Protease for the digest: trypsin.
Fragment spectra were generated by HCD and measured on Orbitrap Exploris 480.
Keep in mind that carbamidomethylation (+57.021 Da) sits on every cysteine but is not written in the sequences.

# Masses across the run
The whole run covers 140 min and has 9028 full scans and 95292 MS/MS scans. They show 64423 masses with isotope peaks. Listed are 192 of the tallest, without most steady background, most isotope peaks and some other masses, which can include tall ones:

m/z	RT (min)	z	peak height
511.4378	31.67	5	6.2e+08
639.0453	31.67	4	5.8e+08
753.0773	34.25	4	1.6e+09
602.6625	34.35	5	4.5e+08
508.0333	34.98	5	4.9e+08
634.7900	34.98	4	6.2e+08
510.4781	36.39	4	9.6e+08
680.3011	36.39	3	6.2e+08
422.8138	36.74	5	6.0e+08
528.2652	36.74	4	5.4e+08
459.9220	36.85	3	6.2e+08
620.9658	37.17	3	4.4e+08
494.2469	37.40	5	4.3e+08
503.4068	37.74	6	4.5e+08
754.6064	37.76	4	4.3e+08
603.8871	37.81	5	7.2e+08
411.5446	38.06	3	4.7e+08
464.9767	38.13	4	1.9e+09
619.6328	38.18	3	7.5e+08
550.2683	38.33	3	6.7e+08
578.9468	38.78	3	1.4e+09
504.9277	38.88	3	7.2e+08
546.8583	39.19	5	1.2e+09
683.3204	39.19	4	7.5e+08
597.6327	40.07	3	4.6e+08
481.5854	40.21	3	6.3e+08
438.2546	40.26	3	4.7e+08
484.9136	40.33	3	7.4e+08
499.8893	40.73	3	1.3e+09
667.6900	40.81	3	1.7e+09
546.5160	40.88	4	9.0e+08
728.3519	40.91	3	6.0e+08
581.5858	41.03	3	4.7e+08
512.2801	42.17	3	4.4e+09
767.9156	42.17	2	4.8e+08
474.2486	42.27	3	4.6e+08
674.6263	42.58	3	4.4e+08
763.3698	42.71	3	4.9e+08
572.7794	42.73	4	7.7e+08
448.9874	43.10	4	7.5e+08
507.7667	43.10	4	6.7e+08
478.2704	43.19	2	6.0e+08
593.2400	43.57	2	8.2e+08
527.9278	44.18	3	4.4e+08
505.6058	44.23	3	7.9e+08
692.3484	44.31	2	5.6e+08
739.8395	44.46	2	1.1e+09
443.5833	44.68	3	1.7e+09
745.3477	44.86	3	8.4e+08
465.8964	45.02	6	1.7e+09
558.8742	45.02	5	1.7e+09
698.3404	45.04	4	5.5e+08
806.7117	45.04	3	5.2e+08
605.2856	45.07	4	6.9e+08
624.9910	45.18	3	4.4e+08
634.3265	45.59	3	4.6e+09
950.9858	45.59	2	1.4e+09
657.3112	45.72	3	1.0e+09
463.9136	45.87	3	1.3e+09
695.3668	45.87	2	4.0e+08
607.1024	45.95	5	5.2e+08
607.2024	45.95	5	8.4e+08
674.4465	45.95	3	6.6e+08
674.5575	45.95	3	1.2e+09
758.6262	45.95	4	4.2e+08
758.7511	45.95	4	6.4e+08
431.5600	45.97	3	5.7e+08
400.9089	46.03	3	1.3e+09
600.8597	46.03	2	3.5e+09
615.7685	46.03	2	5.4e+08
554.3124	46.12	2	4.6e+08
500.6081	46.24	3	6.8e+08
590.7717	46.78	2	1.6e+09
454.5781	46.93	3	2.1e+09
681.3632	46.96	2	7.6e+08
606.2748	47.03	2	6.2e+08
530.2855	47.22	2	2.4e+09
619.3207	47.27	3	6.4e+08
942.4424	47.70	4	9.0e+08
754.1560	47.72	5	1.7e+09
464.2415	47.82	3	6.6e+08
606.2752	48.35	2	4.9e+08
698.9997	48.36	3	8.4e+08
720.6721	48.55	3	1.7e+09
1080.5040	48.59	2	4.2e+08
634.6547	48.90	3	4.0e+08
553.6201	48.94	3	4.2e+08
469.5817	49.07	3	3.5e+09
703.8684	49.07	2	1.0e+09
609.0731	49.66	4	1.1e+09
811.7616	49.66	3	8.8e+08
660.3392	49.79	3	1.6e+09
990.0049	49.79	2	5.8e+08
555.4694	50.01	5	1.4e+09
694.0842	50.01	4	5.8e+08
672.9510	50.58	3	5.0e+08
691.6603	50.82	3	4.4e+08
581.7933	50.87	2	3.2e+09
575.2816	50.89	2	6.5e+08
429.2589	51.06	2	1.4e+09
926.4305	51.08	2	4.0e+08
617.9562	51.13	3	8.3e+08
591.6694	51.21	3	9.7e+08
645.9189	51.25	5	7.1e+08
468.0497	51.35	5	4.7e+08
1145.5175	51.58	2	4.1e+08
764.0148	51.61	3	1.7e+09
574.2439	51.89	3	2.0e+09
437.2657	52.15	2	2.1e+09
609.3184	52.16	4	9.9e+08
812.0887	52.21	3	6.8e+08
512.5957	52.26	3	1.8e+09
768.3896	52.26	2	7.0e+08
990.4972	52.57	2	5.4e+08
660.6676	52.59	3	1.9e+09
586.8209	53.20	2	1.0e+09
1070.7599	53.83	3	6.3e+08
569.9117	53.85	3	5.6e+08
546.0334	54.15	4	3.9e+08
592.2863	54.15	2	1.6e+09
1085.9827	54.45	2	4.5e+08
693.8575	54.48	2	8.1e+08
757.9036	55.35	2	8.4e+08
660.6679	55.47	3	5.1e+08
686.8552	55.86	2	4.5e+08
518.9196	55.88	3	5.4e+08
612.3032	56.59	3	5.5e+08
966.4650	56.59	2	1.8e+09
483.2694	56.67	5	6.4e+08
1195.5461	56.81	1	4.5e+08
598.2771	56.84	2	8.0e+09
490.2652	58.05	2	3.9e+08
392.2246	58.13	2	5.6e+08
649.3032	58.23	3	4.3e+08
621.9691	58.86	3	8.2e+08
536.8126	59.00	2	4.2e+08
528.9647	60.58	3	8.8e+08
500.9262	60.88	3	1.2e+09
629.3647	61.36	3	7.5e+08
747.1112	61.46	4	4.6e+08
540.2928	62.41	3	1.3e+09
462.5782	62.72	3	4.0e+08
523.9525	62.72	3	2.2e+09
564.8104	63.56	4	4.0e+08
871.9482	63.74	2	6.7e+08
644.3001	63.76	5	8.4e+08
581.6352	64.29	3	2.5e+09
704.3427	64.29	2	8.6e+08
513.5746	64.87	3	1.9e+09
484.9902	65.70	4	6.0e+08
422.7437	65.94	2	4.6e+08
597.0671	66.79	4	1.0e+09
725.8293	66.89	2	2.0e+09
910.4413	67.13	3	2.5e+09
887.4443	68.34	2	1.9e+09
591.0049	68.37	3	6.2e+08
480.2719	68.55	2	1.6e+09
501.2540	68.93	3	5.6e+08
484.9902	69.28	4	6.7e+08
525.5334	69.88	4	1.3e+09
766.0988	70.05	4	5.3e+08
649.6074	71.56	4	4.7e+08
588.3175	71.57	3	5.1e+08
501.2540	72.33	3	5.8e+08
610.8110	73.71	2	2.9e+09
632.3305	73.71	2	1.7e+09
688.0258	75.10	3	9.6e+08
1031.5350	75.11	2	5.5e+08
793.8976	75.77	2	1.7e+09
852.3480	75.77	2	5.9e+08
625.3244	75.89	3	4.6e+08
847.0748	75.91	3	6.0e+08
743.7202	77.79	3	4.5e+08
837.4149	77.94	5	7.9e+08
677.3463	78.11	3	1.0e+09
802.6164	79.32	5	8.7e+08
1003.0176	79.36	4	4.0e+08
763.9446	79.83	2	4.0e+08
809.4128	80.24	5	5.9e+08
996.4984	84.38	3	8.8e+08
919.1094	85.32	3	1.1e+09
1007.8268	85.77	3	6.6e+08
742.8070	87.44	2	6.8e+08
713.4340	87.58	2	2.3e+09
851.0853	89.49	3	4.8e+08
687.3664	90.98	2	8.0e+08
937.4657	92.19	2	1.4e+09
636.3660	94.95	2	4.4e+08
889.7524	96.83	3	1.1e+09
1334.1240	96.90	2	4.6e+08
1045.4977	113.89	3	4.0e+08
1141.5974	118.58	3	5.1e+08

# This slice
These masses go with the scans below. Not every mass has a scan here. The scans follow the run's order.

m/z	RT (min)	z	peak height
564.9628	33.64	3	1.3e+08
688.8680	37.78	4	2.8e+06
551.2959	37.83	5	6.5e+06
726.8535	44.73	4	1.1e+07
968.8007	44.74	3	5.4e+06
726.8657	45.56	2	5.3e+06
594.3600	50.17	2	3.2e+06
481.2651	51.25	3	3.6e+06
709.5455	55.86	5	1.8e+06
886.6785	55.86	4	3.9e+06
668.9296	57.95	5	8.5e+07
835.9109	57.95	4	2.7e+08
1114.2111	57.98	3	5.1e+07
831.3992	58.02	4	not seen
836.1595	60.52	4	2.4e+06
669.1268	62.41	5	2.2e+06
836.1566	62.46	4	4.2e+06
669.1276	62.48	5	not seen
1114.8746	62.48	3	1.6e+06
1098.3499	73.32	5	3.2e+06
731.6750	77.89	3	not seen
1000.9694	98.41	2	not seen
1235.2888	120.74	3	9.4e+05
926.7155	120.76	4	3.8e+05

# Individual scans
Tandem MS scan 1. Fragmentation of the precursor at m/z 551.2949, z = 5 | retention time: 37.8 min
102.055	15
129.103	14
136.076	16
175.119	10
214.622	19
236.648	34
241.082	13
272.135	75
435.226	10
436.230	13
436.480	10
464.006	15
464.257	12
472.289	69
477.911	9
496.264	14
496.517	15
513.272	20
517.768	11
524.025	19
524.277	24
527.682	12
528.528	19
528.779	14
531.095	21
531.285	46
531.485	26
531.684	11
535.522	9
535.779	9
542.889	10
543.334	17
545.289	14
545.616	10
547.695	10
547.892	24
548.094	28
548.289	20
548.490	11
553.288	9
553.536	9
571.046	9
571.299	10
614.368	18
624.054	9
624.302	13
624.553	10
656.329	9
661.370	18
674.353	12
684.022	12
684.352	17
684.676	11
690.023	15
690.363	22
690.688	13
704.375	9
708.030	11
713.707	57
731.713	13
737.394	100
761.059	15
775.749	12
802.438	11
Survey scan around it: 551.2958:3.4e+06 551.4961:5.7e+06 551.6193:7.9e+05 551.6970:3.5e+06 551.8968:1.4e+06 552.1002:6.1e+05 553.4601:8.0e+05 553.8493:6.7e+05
Proposed peptides:
1) RRDDAPRPGQPGQGPRPAGTAAAPVRT [0.90]
Interpreted peaks:
| m/z | ion |
|---|---|
| 472.289 | y4 |
| 236.648 | y4++ |
| 543.334 | y5 |
| 614.368 | y6 |
| 661.370 | y14++ |
| 802.438 | y17++ |
| 775.749 | y24+++ |
| 214.622 | b3++ |
| 272.135 | b4++ |
| 435.226 | b12+++ |
| 477.911 | b13+++ |
| 690.023 | b20+++ |
| 713.707 | b21+++ |
| 737.394 | b22+++ |
| 761.059 | b23+++ |
| 102.055 | y1-H2O |
| 547.695 | p-H2O^5 |
| 547.892 | p-NH3^5 |
| 548.094 | p-NH3^5 iso1 |
| 690.363 | b20+++ iso1 |

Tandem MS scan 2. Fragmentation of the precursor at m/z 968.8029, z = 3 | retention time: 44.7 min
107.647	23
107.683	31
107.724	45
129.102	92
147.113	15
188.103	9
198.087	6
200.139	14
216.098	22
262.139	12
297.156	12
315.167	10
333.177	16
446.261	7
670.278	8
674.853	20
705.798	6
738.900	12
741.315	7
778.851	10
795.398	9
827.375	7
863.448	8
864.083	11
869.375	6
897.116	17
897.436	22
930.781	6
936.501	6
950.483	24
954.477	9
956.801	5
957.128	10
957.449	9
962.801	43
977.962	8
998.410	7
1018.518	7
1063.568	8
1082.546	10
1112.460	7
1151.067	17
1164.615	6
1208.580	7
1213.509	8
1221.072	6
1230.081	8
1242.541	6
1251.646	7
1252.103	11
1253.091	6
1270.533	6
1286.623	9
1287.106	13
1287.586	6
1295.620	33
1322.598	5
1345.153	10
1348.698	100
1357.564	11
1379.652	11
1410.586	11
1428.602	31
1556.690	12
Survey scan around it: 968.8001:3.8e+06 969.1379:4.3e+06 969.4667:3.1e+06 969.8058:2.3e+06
Proposed peptides:
1) NTVSSDHQENTGSAKPSTISSATSAIADK [0.99]
Interpreted peaks:
| m/z | ion |
|---|---|
| 147.113 | y1 |
| 262.139 | y2 |
| 333.177 | y3 |
| 446.261 | y4 |
| 863.448 | y9 |
| 950.483 | y10 |
| 1063.568 | y11 |
| 1164.615 | y12 |
| 1251.646 | y13 |
| 1348.698 | y14 |
| 674.853 | y14++ |
| 738.900 | y15++ |
| 1018.518 | y21++ |
| 1082.546 | y22++ |
| 1151.067 | y23++ |
| 1208.580 | y24++ |
| 1252.103 | y25++ |
| 1295.620 | y26++ |
| 864.083 | y26+++ |
| 1345.153 | y27++ |
| 930.781 | y28+++ |
| 216.098 | b2 |
| 315.167 | b3 |
| 741.315 | b7 |
| 869.375 | b8 |
| 998.410 | b9 |
| 1112.460 | b10 |
| 1213.509 | b11 |
| 1270.533 | b12 |
| 1357.564 | b13 |
| 1428.602 | b14 |
| 1556.690 | b15 |
| 778.851 | b15++ |
| 827.375 | b16++ |
| 977.962 | b19++ |
| 1230.081 | b25++ |
| 1286.623 | b26++ |
| 1379.652 | b28++ |
| 129.102 | y1-H2O |
| 1287.106 | y26-NH3++ |
| 198.087 | b2-H2O |
| 297.156 | b3-H2O |
| 670.278 | b13-H2O++ |
| 1410.586 | b14-H2O |
| 705.798 | b14-H2O++ |
| 1221.072 | b25-H2O++ |
| 188.103 | a2 |
| 1242.541 | a12 |
| 962.801 | p-H2O+++ |
| 200.139 | AK internal |

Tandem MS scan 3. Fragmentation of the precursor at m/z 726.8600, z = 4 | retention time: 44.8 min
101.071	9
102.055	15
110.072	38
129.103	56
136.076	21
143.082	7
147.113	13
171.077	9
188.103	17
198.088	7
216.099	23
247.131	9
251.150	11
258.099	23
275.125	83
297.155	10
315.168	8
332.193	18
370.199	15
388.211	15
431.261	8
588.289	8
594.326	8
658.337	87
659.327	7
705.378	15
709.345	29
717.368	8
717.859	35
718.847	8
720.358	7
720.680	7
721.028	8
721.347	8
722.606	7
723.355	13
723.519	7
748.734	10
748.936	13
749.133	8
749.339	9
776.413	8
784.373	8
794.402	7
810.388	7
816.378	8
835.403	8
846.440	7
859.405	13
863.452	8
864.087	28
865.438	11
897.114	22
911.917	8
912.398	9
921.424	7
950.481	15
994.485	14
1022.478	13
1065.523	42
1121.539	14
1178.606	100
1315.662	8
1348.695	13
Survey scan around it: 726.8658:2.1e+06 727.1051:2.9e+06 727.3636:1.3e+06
Same neutral mass as scan 2, at another charge and at about the same time. Recurring here: scan 2's b2, b3, y1, y9, y10, y14 and y26+++.
Proposed peptides:
1) NTVSSDHQENTGSAKPSTISSATSAIADK [0.90]
Interpreted peaks:
| m/z | ion |
|---|---|
| 147.113 | y1 |
| 705.378 | y7 |
| 776.413 | y8 |
| 863.452 | y9 |
| 950.481 | y10 |
| 1348.695 | y14 |
| 846.440 | y18++ |
| 864.087 | y26+++ |
| 897.114 | y27+++ |
| 216.099 | b2 |
| 315.168 | b3 |
| 921.424 | b18++ |
| 129.103 | y1-H2O |
| 198.088 | b2-H2O |
| 297.155 | b3-H2O |
| 912.398 | b18-H2O++ |
| 188.103 | a2 |
| 722.606 | p-NH3++++ |
| 101.071 | imm. Q |
| 102.055 | imm. E |
| 110.072 | imm. H |
Probably co-isolated: HHLAEAAEYVGQK/2 at m/z 726.87, with b2 275.125, y3 332.193, b3 388.211, y4 431.261, b5 588.289, y5 594.326, b6 659.327, y7 794.402, b8 859.405, y8 865.438, y9 994.485, b9 1022.478, y10 1065.523, b10 1121.539, y11 1178.606, y12 1315.662

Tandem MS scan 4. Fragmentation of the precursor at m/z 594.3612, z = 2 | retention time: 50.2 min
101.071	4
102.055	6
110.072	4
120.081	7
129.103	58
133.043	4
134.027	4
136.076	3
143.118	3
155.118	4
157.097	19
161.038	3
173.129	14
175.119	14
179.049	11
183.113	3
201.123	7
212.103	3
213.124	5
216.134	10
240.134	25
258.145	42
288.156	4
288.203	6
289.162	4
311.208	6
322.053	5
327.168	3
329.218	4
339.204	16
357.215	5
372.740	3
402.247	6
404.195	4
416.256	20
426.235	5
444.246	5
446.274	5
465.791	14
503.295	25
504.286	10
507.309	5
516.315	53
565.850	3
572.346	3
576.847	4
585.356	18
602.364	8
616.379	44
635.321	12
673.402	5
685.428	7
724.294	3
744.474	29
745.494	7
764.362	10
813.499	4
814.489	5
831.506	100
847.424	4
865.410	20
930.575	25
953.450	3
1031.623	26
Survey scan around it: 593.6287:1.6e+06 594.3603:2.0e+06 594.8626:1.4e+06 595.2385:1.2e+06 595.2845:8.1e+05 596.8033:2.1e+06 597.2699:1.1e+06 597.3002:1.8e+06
Proposed peptides:
1) GVTVSKLTLNR [0.99]
Interpreted peaks:
| m/z | ion |
|---|---|
| 175.119 | y1 |
| 289.162 | y2 |
| 402.247 | y3 |
| 503.295 | y4 |
| 616.379 | y5 |
| 744.474 | y6 |
| 372.740 | y6++ |
| 831.506 | y7 |
| 416.256 | y7++ |
| 930.575 | y8 |
| 465.791 | y8++ |
| 1031.623 | y9 |
| 516.315 | y9++ |
| 565.850 | y10++ |
| 157.097 | b2 |
| 258.145 | b3 |
| 357.215 | b4 |
| 444.246 | b5 |
| 572.346 | b6 |
| 685.428 | b7 |
| 507.309 | b10++ |
| 813.499 | y7-H2O |
| 240.134 | b3-H2O |
| 339.204 | b4-H2O |
| 426.235 | b5-H2O |
| 129.103 | a2 |
| 329.218 | a4 |
| 585.356 | p-H2O++ |
| 173.129 | VT-CO internal |
| 183.113 | VT-H2O internal |
| 201.123 | VT internal |
| 216.134 | SK internal |
| 288.156 | TVS internal |

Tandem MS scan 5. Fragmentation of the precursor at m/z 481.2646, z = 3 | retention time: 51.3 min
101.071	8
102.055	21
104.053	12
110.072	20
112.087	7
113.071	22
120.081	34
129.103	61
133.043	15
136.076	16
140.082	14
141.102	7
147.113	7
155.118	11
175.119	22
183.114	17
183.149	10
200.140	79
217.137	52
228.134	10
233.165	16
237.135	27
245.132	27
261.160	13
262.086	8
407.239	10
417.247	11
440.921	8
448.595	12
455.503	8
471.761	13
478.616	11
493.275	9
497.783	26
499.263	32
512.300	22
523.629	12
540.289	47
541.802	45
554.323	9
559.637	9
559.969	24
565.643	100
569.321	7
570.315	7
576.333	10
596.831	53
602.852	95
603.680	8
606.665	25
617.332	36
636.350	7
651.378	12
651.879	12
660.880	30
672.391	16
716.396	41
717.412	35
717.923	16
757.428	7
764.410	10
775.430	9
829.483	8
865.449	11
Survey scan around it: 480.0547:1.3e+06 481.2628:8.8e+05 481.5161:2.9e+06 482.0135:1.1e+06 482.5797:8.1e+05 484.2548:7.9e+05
Proposed peptides:
1) RIDGGPAGTSILER [0.90]
Interpreted peaks:
| m/z | ion |
|---|---|
| 175.119 | y1 |
| 417.247 | y3 |
| 775.430 | y7 |
| 499.263 | b5 |
| 757.428 | y7-H2O |
| 102.055 | imm. E |
| 112.087 | imm. R-NH3 |

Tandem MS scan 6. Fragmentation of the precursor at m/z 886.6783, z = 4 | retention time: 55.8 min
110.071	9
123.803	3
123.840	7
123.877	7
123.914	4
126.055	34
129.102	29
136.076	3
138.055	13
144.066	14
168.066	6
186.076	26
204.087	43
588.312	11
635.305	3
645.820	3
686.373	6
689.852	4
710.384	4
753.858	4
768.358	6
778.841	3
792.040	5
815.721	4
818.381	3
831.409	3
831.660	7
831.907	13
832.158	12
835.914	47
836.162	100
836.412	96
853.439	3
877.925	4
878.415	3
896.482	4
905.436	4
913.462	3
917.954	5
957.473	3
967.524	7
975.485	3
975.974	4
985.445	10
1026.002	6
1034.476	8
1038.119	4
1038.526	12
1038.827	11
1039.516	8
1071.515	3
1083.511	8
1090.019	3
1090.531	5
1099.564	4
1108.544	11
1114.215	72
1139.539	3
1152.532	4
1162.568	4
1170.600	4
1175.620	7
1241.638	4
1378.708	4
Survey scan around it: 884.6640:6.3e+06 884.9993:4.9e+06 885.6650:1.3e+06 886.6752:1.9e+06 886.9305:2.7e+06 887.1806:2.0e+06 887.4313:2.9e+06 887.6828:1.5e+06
Proposed peptides:
1) KVDEYGNVEKQTDEYGNPVHAASVTYVATR plus O-linked sugar of composition HexNAc1 (+203.079 Da), site not determined [0.90]
Interpreted peaks:
| m/z | ion |
|---|---|
| 710.384 | y6 |
| 896.482 | y8 |
| 967.524 | y9 |
| 1175.620 | y11 |
| 588.312 | y11++ |
| 686.373 | y13++ |
| 853.439 | y16++ |
| 917.954 | y17++ |
| 975.485 | y18++ |
| 1026.002 | y19++ |
| 1090.019 | y20++ |
| 1071.515 | y29+++ |
| 635.305 | b5 |
| 905.436 | b8 |
| 1034.476 | b9 |
| 1162.568 | b10 |
| 645.820 | b11++ |
| 753.858 | b13++ |
| 818.381 | b14++ |
| 985.445 | b17++ |
| 1083.511 | b19++ |
| 768.358 | b20+++ |
| 792.040 | b21+++ |
| 815.721 | b22+++ |
| 138.055 | oxonium HexNAc fragment |
| 144.066 | oxonium HexNAc fragment |
| 168.066 | oxonium HexNAc-2H2O |
| 186.076 | oxonium HexNAc-H2O |
| 204.087 | oxonium HexNAc |
| 835.914 | Y0++++ |
| 1114.215 | Y0+++ |
| 110.071 | imm. H |
| 136.076 | imm. Y |
| 836.162 | Y0++++ iso1 |
| 836.412 | Y0++++ iso2 |

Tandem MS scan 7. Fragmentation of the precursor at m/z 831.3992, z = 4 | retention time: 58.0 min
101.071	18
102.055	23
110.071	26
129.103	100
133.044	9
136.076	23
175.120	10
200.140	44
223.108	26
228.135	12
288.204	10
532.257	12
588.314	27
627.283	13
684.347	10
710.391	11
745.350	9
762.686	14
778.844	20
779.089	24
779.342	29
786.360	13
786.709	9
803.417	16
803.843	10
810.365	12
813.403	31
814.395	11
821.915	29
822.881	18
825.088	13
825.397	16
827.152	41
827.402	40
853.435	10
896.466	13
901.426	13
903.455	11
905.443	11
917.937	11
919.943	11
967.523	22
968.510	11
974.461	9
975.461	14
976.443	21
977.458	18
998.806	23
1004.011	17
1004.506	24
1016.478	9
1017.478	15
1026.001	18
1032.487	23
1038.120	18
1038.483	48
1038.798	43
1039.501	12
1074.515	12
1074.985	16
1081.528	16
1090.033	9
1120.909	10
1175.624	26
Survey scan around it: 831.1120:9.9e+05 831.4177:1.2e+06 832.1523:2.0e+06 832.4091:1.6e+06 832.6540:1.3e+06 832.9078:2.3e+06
Proposed peptides:
1) KVDEYGNVE(-h2o)KQTDEYGNPVHAASVTYVATR [0.35]
Interpreted peaks:
| m/z | ion |
|---|---|
| 175.120 | y1 |
| 710.391 | y6 |
| 967.523 | y9 |
| 1175.624 | y11 |
| 588.314 | y11++ |
| 853.435 | y16++ |
| 975.461 | y18++ |
| 1026.001 | y19++ |
| 684.347 | y19+++ |
| 1090.033 | y20++ |
| 1032.487 | y28+++ |
| 905.443 | b8 |
| 1016.478 | b9 |
| 976.443 | b17++ |
| 1074.515 | b19++ |
| 1017.478 | y19-NH3++ |
| 1081.528 | y20-NH3++ |
| 827.152 | p-NH3++++ |
| 101.071 | imm. Q |
| 102.055 | imm. E |
| 110.071 | imm. H |
| 136.076 | imm. Y |
| 827.402 | p-NH3++++ iso1 |

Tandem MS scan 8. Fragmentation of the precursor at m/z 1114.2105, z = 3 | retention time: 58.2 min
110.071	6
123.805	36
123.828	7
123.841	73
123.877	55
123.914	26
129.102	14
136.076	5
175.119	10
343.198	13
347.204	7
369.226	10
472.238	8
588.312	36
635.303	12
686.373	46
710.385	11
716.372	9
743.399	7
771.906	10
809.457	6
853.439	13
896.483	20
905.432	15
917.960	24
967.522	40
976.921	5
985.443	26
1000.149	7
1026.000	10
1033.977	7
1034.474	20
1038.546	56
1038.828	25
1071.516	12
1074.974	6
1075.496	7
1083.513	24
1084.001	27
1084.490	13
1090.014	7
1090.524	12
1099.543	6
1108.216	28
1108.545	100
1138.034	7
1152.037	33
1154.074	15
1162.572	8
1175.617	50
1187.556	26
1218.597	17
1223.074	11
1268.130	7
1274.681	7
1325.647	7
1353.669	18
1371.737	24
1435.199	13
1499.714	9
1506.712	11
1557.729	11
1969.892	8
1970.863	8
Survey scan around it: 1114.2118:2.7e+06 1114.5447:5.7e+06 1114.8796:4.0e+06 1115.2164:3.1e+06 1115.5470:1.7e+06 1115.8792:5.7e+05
Proposed peptides:
1) KVDEYGNVEKQTDEYGNPVHAASVTYVATR [0.99]
Interpreted peaks:
| m/z | ion |
|---|---|
| 175.119 | y1 |
| 347.204 | y3 |
| 710.385 | y6 |
| 809.457 | y7 |
| 896.483 | y8 |
| 967.522 | y9 |
| 1038.546 | y10 |
| 1175.617 | y11 |
| 588.312 | y11++ |
| 1274.681 | y12 |
| 1371.737 | y13 |
| 686.373 | y13++ |
| 743.399 | y14++ |
| 771.906 | y15++ |
| 853.439 | y16++ |
| 917.960 | y17++ |
| 1026.000 | y19++ |
| 1090.014 | y20++ |
| 1154.074 | y21++ |
| 1218.597 | y22++ |
| 1268.130 | y23++ |
| 1353.669 | y25++ |
| 1435.199 | y26++ |
| 1499.714 | y27++ |
| 1000.149 | y27+++ |
| 1071.516 | y29+++ |
| 343.198 | b3 |
| 472.238 | b4 |
| 635.303 | b5 |
| 905.432 | b8 |
| 1034.474 | b9 |
| 1162.572 | b10 |
| 1506.712 | b13 |
| 1969.892 | b17 |
| 985.443 | b17++ |
| 1033.977 | b18++ |
| 1083.513 | b19++ |
| 1152.037 | b20++ |
| 1187.556 | b21++ |
| 1223.074 | b22++ |
| 976.921 | b17-NH3++ |
| 1108.216 | p-H2O+++ |
| 1108.545 | p-NH3+++ |
| 110.071 | imm. H |
| 136.076 | imm. Y |
| 1090.524 | y20++ iso1 |

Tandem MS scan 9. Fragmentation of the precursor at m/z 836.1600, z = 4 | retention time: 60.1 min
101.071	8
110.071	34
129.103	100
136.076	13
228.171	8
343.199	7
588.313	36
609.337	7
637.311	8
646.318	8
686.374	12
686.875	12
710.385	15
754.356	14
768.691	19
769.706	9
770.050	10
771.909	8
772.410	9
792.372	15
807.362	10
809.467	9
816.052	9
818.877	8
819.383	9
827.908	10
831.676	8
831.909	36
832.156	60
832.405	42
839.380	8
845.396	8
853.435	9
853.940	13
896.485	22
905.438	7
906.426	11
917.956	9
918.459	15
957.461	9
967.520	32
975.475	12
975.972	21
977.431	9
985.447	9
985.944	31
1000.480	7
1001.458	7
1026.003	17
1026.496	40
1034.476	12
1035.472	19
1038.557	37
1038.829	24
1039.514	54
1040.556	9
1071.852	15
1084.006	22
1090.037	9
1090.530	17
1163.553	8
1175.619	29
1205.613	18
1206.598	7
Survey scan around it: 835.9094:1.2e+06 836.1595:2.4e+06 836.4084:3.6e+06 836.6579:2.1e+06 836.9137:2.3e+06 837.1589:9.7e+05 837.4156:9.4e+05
Relative to scan 8, this peptide measures about 1.00 Da heavier. The peaks in common include scan 8's y11, y11++, y13++, y15++, y16++, y17++, y19++ and y20++. Shifted by that mass, divided by the ion's charge: that scan's b8 to 906.426, b9 to 1035.472, b10 to 1163.553, b17++ to 985.944, b18++ to 1034.476.
Proposed peptides:
1) KVDEYGN(deam)VEKQTDEYGNPVHAASVTYVATR [0.95]
Interpreted peaks:
| m/z | ion |
|---|---|
| 609.337 | y5 |
| 710.385 | y6 |
| 809.467 | y7 |
| 896.485 | y8 |
| 967.520 | y9 |
| 1038.557 | y10 |
| 1175.619 | y11 |
| 588.313 | y11++ |
| 686.374 | y13++ |
| 771.909 | y15++ |
| 853.435 | y16++ |
| 917.956 | y17++ |
| 975.475 | y18++ |
| 1026.003 | y19++ |
| 1090.037 | y20++ |
| 769.706 | y21+++ |
| 957.461 | y26+++ |
| 1000.480 | y27+++ |
| 1038.829 | y28+++ |
| 1071.852 | y29+++ |
| 228.171 | b2 |
| 343.199 | b3 |
| 807.362 | b7 |
| 906.426 | b8 |
| 1035.472 | b9 |
| 1163.553 | b10 |
| 646.318 | b11++ |
| 754.356 | b13++ |
| 818.877 | b14++ |
| 985.944 | b17++ |
| 1034.476 | b18++ |
| 1084.006 | b19++ |
| 768.691 | b20+++ |
| 792.372 | b21+++ |
| 816.052 | b22+++ |
| 637.311 | b11-H2O++ |
| 977.431 | b17-NH3++ |
| 831.909 | p-NH3++++ |
| 101.071 | imm. Q |
| 110.071 | imm. H |
| 136.076 | imm. Y |
| 686.875 | y13++ iso1 |
| 772.410 | y15++ iso1 |
| 819.383 | b14++ iso1 |
| 832.156 | p-NH3++++ iso1 |
| 832.405 | p-NH3++++ iso2 |
| 853.940 | y16++ iso1 |
| 918.459 | y17++ iso1 |
| 975.972 | y18++ iso1 |
| 1026.496 | y19++ iso1 |
| 1090.530 | y20++ iso1 |

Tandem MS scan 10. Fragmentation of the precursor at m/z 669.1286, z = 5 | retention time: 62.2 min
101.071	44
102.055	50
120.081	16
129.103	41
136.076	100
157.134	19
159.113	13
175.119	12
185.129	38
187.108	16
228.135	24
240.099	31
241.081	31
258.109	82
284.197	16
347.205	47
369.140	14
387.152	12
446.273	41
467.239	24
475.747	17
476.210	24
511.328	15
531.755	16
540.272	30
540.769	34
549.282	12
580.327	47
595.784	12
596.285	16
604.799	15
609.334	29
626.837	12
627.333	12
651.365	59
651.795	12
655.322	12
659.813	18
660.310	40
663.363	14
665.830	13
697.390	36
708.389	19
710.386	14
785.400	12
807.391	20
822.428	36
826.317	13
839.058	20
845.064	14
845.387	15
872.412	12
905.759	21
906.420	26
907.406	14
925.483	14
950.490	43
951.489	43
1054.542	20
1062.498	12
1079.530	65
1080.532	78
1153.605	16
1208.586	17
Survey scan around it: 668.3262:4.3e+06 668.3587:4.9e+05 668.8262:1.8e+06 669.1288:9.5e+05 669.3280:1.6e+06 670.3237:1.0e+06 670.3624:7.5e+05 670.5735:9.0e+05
Proposed peptides:
1) KVDEYGN(deam)VEKQTDEYGNPVHAASVTYVATR [0.30]
2) KVDEYGNVEKQTDEYGNPVHAASVTYVATR picked at isotope +1 [0.20]
The extra dalton could be deamidation or an isotope peak.
Interpreted peaks under the best match:
| m/z | ion |
|---|---|
| 175.119 | y1 |
| 347.205 | y3 |
| 446.273 | y4 |
| 609.334 | y5 |
| 710.386 | y6 |
| 906.420 | b8 |
| 845.064 | b23+++ |
| 950.490 | y9-NH3 |
| 475.747 | y9-NH3++ |
| 101.071 | imm. Q |
| 102.055 | imm. E |
| 136.076 | imm. Y |
| 951.489 | y9-NH3 iso1 |

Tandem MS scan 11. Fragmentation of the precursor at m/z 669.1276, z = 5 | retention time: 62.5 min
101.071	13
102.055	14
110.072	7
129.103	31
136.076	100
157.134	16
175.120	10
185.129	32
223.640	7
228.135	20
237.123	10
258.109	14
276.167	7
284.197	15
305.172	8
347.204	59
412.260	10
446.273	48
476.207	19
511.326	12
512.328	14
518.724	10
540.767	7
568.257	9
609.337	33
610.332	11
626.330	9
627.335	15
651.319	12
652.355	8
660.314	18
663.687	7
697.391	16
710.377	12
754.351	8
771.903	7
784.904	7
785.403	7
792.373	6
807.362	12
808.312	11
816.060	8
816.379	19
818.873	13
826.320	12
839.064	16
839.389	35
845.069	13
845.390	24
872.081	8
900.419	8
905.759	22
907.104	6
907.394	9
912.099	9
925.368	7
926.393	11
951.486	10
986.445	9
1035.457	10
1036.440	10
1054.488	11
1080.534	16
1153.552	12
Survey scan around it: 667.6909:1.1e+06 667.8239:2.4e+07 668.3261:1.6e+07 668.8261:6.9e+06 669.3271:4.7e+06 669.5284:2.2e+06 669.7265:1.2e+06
Same neutral mass as scan 9, in a different charge state, but 2 min later. The peaks in common include scan 9's b9, b13++, b14++, b21+++, y5 and y15++.
Proposed peptides:
1) KVDEYGN(deam)VEKQTDEYGNPVHAASVTYVATR [0.80]
Interpreted peaks:
| m/z | ion |
|---|---|
| 175.120 | y1 |
| 276.167 | y2 |
| 347.204 | y3 |
| 446.273 | y4 |
| 223.640 | y4++ |
| 609.337 | y5 |
| 305.172 | y5++ |
| 771.903 | y15++ |
| 1035.457 | b9 |
| 754.351 | b13++ |
| 818.873 | b14++ |
| 792.373 | b21+++ |
| 101.071 | imm. Q |
| 102.055 | imm. E |
| 110.072 | imm. H |
| 136.076 | imm. Y |

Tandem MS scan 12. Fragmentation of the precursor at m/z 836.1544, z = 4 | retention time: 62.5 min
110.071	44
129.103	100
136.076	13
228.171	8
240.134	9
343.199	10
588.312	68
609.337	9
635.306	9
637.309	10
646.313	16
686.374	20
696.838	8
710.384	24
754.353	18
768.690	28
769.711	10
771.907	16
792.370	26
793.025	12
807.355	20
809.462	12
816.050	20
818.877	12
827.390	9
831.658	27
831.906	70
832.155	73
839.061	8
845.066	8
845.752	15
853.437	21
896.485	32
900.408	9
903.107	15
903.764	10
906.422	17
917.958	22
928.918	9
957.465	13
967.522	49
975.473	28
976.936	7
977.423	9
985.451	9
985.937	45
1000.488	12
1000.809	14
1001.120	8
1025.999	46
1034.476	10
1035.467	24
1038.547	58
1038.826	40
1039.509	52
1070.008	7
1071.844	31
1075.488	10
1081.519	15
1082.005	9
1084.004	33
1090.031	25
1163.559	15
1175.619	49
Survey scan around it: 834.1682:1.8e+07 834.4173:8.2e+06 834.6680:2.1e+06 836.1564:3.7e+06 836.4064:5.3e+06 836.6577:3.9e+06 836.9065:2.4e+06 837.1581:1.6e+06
Same precursor as scan 9, but 2 min later. The peaks in common include scan 9's y18++, y19++, y20++, y21+++, y26+++, y27+++, y28+++ and y29+++.
Proposed peptides:
1) KVDEYGN(deam)VEKQTDEYGNPVHAASVTYVATR [0.95]
Interpreted peaks:
| m/z | ion |
|---|---|
| 609.337 | y5 |
| 710.384 | y6 |
| 809.462 | y7 |
| 896.485 | y8 |
| 967.522 | y9 |
| 1038.547 | y10 |
| 1175.619 | y11 |
| 588.312 | y11++ |
| 686.374 | y13++ |
| 771.907 | y15++ |
| 853.437 | y16++ |
| 917.958 | y17++ |
| 975.473 | y18++ |
| 1025.999 | y19++ |
| 1090.031 | y20++ |
| 769.711 | y21+++ |
| 845.752 | y23+++ |
| 903.107 | y25+++ |
| 957.465 | y26+++ |
| 1000.488 | y27+++ |
| 1038.826 | y28+++ |
| 1071.844 | y29+++ |
| 228.171 | b2 |
| 343.199 | b3 |
| 635.306 | b5 |
| 807.355 | b7 |
| 906.422 | b8 |
| 1035.467 | b9 |
| 1163.559 | b10 |
| 646.313 | b11++ |
| 696.838 | b12++ |
| 754.353 | b13++ |
| 818.877 | b14++ |
| 900.408 | b15++ |
| 928.918 | b16++ |
| 985.937 | b17++ |
| 1034.476 | b18++ |
| 1084.004 | b19++ |
| 768.690 | b20+++ |
| 792.370 | b21+++ |
| 816.050 | b22+++ |
| 845.066 | b23+++ |
| 1081.519 | y20-NH3++ |
| 637.309 | b11-H2O++ |
| 976.936 | b17-H2O++ |
| 977.423 | b17-NH3++ |
| 1075.488 | b19-NH3++ |
| 831.658 | p-H2O++++ |
| 831.906 | p-NH3++++ |
| 110.071 | imm. H |
| 136.076 | imm. Y |
| 832.155 | p-NH3++++ iso1 |

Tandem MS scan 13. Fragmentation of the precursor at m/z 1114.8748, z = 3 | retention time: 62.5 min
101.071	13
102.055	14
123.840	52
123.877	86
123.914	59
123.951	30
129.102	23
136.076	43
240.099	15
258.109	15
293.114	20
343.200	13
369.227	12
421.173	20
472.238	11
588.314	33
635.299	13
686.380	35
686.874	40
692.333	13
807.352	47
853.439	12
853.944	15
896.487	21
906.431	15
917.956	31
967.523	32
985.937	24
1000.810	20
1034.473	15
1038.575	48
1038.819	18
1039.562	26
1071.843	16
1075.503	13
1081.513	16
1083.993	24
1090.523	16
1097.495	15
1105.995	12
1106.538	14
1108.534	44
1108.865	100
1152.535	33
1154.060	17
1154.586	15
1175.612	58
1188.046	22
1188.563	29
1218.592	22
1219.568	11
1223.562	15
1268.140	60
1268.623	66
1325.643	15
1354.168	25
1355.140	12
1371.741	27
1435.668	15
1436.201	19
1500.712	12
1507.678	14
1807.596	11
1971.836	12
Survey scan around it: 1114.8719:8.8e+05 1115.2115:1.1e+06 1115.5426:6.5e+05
Proposed peptides:
1) KVDEYGN(deam)VEKQTDEYGNPVHAASVTYVATR picked at isotope +1 [0.90]
Interpreted peaks:
| m/z | ion |
|---|---|
| 896.487 | y8 |
| 967.523 | y9 |
| 1038.575 | y10 |
| 1175.612 | y11 |
| 588.314 | y11++ |
| 1371.741 | y13 |
| 686.380 | y13++ |
| 853.439 | y16++ |
| 917.956 | y17++ |
| 1154.060 | y21++ |
| 1218.592 | y22++ |
| 1268.140 | y23++ |
| 1325.643 | y24++ |
| 1354.168 | y25++ |
| 1435.668 | y26++ |
| 1038.819 | y28+++ |
| 1071.843 | y29+++ |
| 343.200 | b3 |
| 472.238 | b4 |
| 635.299 | b5 |
| 692.333 | b6 |
| 807.352 | b7 |
| 906.431 | b8 |
| 1507.678 | b13 |
| 985.937 | b17++ |
| 1034.473 | b18++ |
| 1083.993 | b19++ |
| 1152.535 | b20++ |
| 1188.046 | b21++ |
| 1223.562 | b22++ |
| 1081.513 | y20-NH3++ |
| 1108.534 | p-H2O+++ |
| 1108.865 | p-NH3+++ |
| 293.114 | EY internal |
| 101.071 | imm. Q |
| 102.055 | imm. E |
| 136.076 | imm. Y |
| 853.944 | y16++ iso1 |

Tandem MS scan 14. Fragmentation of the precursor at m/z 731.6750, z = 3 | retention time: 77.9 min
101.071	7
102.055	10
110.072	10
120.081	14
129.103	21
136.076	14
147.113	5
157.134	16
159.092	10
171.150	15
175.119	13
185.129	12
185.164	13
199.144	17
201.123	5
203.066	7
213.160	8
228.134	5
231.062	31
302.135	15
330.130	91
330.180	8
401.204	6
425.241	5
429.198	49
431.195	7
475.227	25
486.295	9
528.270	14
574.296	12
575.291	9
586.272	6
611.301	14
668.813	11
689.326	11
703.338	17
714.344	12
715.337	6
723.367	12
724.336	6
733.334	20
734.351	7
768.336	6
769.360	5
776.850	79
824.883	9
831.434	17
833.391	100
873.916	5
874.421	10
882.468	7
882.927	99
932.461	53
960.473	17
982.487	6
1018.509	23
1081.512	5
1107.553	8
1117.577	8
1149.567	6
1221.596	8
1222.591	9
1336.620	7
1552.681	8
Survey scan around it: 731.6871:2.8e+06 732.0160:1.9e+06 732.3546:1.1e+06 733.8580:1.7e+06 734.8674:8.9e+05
Proposed peptides:
1) DDVVVLSEDNFEKEVGQDR [0.90]
Interpreted peaks:
| m/z | ion |
|---|---|
| 175.119 | y1 |
| 475.227 | y4 |
| 574.296 | y5 |
| 703.338 | y6 |
| 831.434 | y7 |
| 960.473 | y8 |
| 1107.553 | y9 |
| 1221.596 | y10 |
| 611.301 | y10++ |
| 1336.620 | y11 |
| 668.813 | y11++ |
| 733.334 | y12++ |
| 1552.681 | y13 |
| 776.850 | y13++ |
| 833.391 | y14++ |
| 882.927 | y15++ |
| 932.461 | y16++ |
| 231.062 | b2 |
| 330.130 | b3 |
| 429.198 | b4 |
| 528.270 | b5 |
| 768.336 | y13-NH3++ |
| 824.883 | y14-NH3++ |
| 873.916 | y15-H2O++ |
| 874.421 | y15-NH3++ |
| 203.066 | a2 |
| 302.135 | a3 |
| 401.204 | a4 |
| 171.150 | VV-CO internal |
| 185.164 | VL-CO internal |
| 199.144 | VV internal |
| 201.123 | LS internal |
| 213.160 | VL internal |
| 101.071 | imm. Q |
| 102.055 | imm. E |
| 120.081 | imm. F |
| 1222.591 | y10 iso1 |

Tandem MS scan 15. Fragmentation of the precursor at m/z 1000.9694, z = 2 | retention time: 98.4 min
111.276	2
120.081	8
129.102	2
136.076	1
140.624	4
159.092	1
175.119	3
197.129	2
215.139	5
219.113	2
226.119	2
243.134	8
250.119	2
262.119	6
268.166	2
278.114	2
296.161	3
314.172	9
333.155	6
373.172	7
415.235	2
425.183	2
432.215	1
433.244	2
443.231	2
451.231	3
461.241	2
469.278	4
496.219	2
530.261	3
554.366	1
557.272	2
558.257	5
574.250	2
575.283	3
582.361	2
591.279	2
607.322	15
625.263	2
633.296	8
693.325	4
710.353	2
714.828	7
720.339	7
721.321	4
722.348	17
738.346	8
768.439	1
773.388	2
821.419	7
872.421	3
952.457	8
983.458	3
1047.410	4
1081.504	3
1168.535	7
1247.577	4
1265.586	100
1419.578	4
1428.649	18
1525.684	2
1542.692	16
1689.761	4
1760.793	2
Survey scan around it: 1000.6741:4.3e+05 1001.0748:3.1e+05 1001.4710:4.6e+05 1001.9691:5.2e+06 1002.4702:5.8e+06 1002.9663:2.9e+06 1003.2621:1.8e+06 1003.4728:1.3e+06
Proposed peptides:
1) GALGVAIPGCPETFEEPQE [0.50]
Interpreted peaks:
| m/z | ion |
|---|---|
| 373.172 | y3 |
| 1419.578 | y12 |
| 469.278 | b6 |
| 582.361 | b7 |
| 554.366 | a7 |
| 120.081 | imm. F |

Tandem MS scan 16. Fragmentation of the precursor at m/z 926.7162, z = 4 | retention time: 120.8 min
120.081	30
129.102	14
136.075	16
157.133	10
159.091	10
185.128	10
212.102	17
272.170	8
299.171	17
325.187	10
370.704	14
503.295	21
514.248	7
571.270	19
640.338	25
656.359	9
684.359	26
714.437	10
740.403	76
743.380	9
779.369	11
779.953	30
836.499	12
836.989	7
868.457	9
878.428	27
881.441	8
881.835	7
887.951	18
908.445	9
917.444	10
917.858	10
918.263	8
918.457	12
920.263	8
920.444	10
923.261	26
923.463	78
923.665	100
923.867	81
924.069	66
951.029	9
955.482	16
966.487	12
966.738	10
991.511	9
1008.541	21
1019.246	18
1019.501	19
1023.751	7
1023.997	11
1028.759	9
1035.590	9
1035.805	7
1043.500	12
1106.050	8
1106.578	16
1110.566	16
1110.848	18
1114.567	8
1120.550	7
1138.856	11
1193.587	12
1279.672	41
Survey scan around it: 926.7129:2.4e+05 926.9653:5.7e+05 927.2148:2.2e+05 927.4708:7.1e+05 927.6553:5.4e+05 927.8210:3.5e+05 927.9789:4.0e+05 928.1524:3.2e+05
Proposed peptides:
1) AIEAEGIPFTYVSSNFFAGYFLPNLSQPGATAAPR [0.90]
Interpreted peaks:
| m/z | ion |
|---|---|
| 272.170 | y2 |
| 740.403 | y8 |
| 370.704 | y8++ |
| 868.457 | y9 |
| 955.482 | y10 |
| 1279.672 | y13 |
| 640.338 | y13++ |
| 185.128 | b2 |
| 514.248 | b5 |
| 571.270 | b6 |
| 684.359 | b7 |
| 157.133 | a2 |
| 656.359 | a7 |
| 325.187 | LPN internal |
| 120.081 | imm. F |
| 136.075 | imm. Y |

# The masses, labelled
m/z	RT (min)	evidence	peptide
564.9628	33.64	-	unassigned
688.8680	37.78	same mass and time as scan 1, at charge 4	RRDDAPRPGQPGQGPRPAGTAAAPVRT
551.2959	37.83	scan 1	RRDDAPRPGQPGQGPRPAGTAAAPVRT
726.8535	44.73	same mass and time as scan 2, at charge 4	NTVSSDHQENTGSAKPSTISSATSAIADK
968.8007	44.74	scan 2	NTVSSDHQENTGSAKPSTISSATSAIADK
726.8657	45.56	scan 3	NTVSSDHQENTGSAKPSTISSATSAIADK
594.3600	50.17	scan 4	GVTVSKLTLNR
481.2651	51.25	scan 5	RIDGGPAGTSILER
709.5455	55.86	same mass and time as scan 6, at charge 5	KVDEYGNVEKQTDEYGNPVHAASVTYVATR, carrying O-linked sugar of composition HexNAc1 (+203.079 Da) at an undetermined site
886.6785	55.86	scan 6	KVDEYGNVEKQTDEYGNPVHAASVTYVATR plus O-linked sugar of composition HexNAc1 (+203.079 Da), site not determined
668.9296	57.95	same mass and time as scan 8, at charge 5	KVDEYGNVEKQTDEYGNPVHAASVTYVATR
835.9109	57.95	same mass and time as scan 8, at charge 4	KVDEYGNVEKQTDEYGNPVHAASVTYVATR
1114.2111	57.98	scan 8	KVDEYGNVEKQTDEYGNPVHAASVTYVATR
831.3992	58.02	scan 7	KVDEYGNVE(-h2o)KQTDEYGNPVHAASVTYVATR (only a guess)
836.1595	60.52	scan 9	KVDEYGN(deam)VEKQTDEYGNPVHAASVTYVATR
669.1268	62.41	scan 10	KVDEYGN(deam)VEKQTDEYGNPVHAASVTYVATR (only a guess)
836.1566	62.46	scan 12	KVDEYGN(deam)VEKQTDEYGNPVHAASVTYVATR
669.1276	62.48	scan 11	KVDEYGN(deam)VEKQTDEYGNPVHAASVTYVATR (uncertain)
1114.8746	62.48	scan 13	KVDEYGN(deam)VEKQTDEYGNPVHAASVTYVATR picked at isotope +1
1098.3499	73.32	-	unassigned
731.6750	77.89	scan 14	DDVVVLSEDNFEKEVGQDR
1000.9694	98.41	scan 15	GALGVAIPGCPETFEEPQE (only a guess)
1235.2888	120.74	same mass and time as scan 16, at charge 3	AIEAEGIPFTYVSSNFFAGYFLPNLSQPGATAAPR
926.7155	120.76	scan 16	AIEAEGIPFTYVSSNFFAGYFLPNLSQPGATAAPR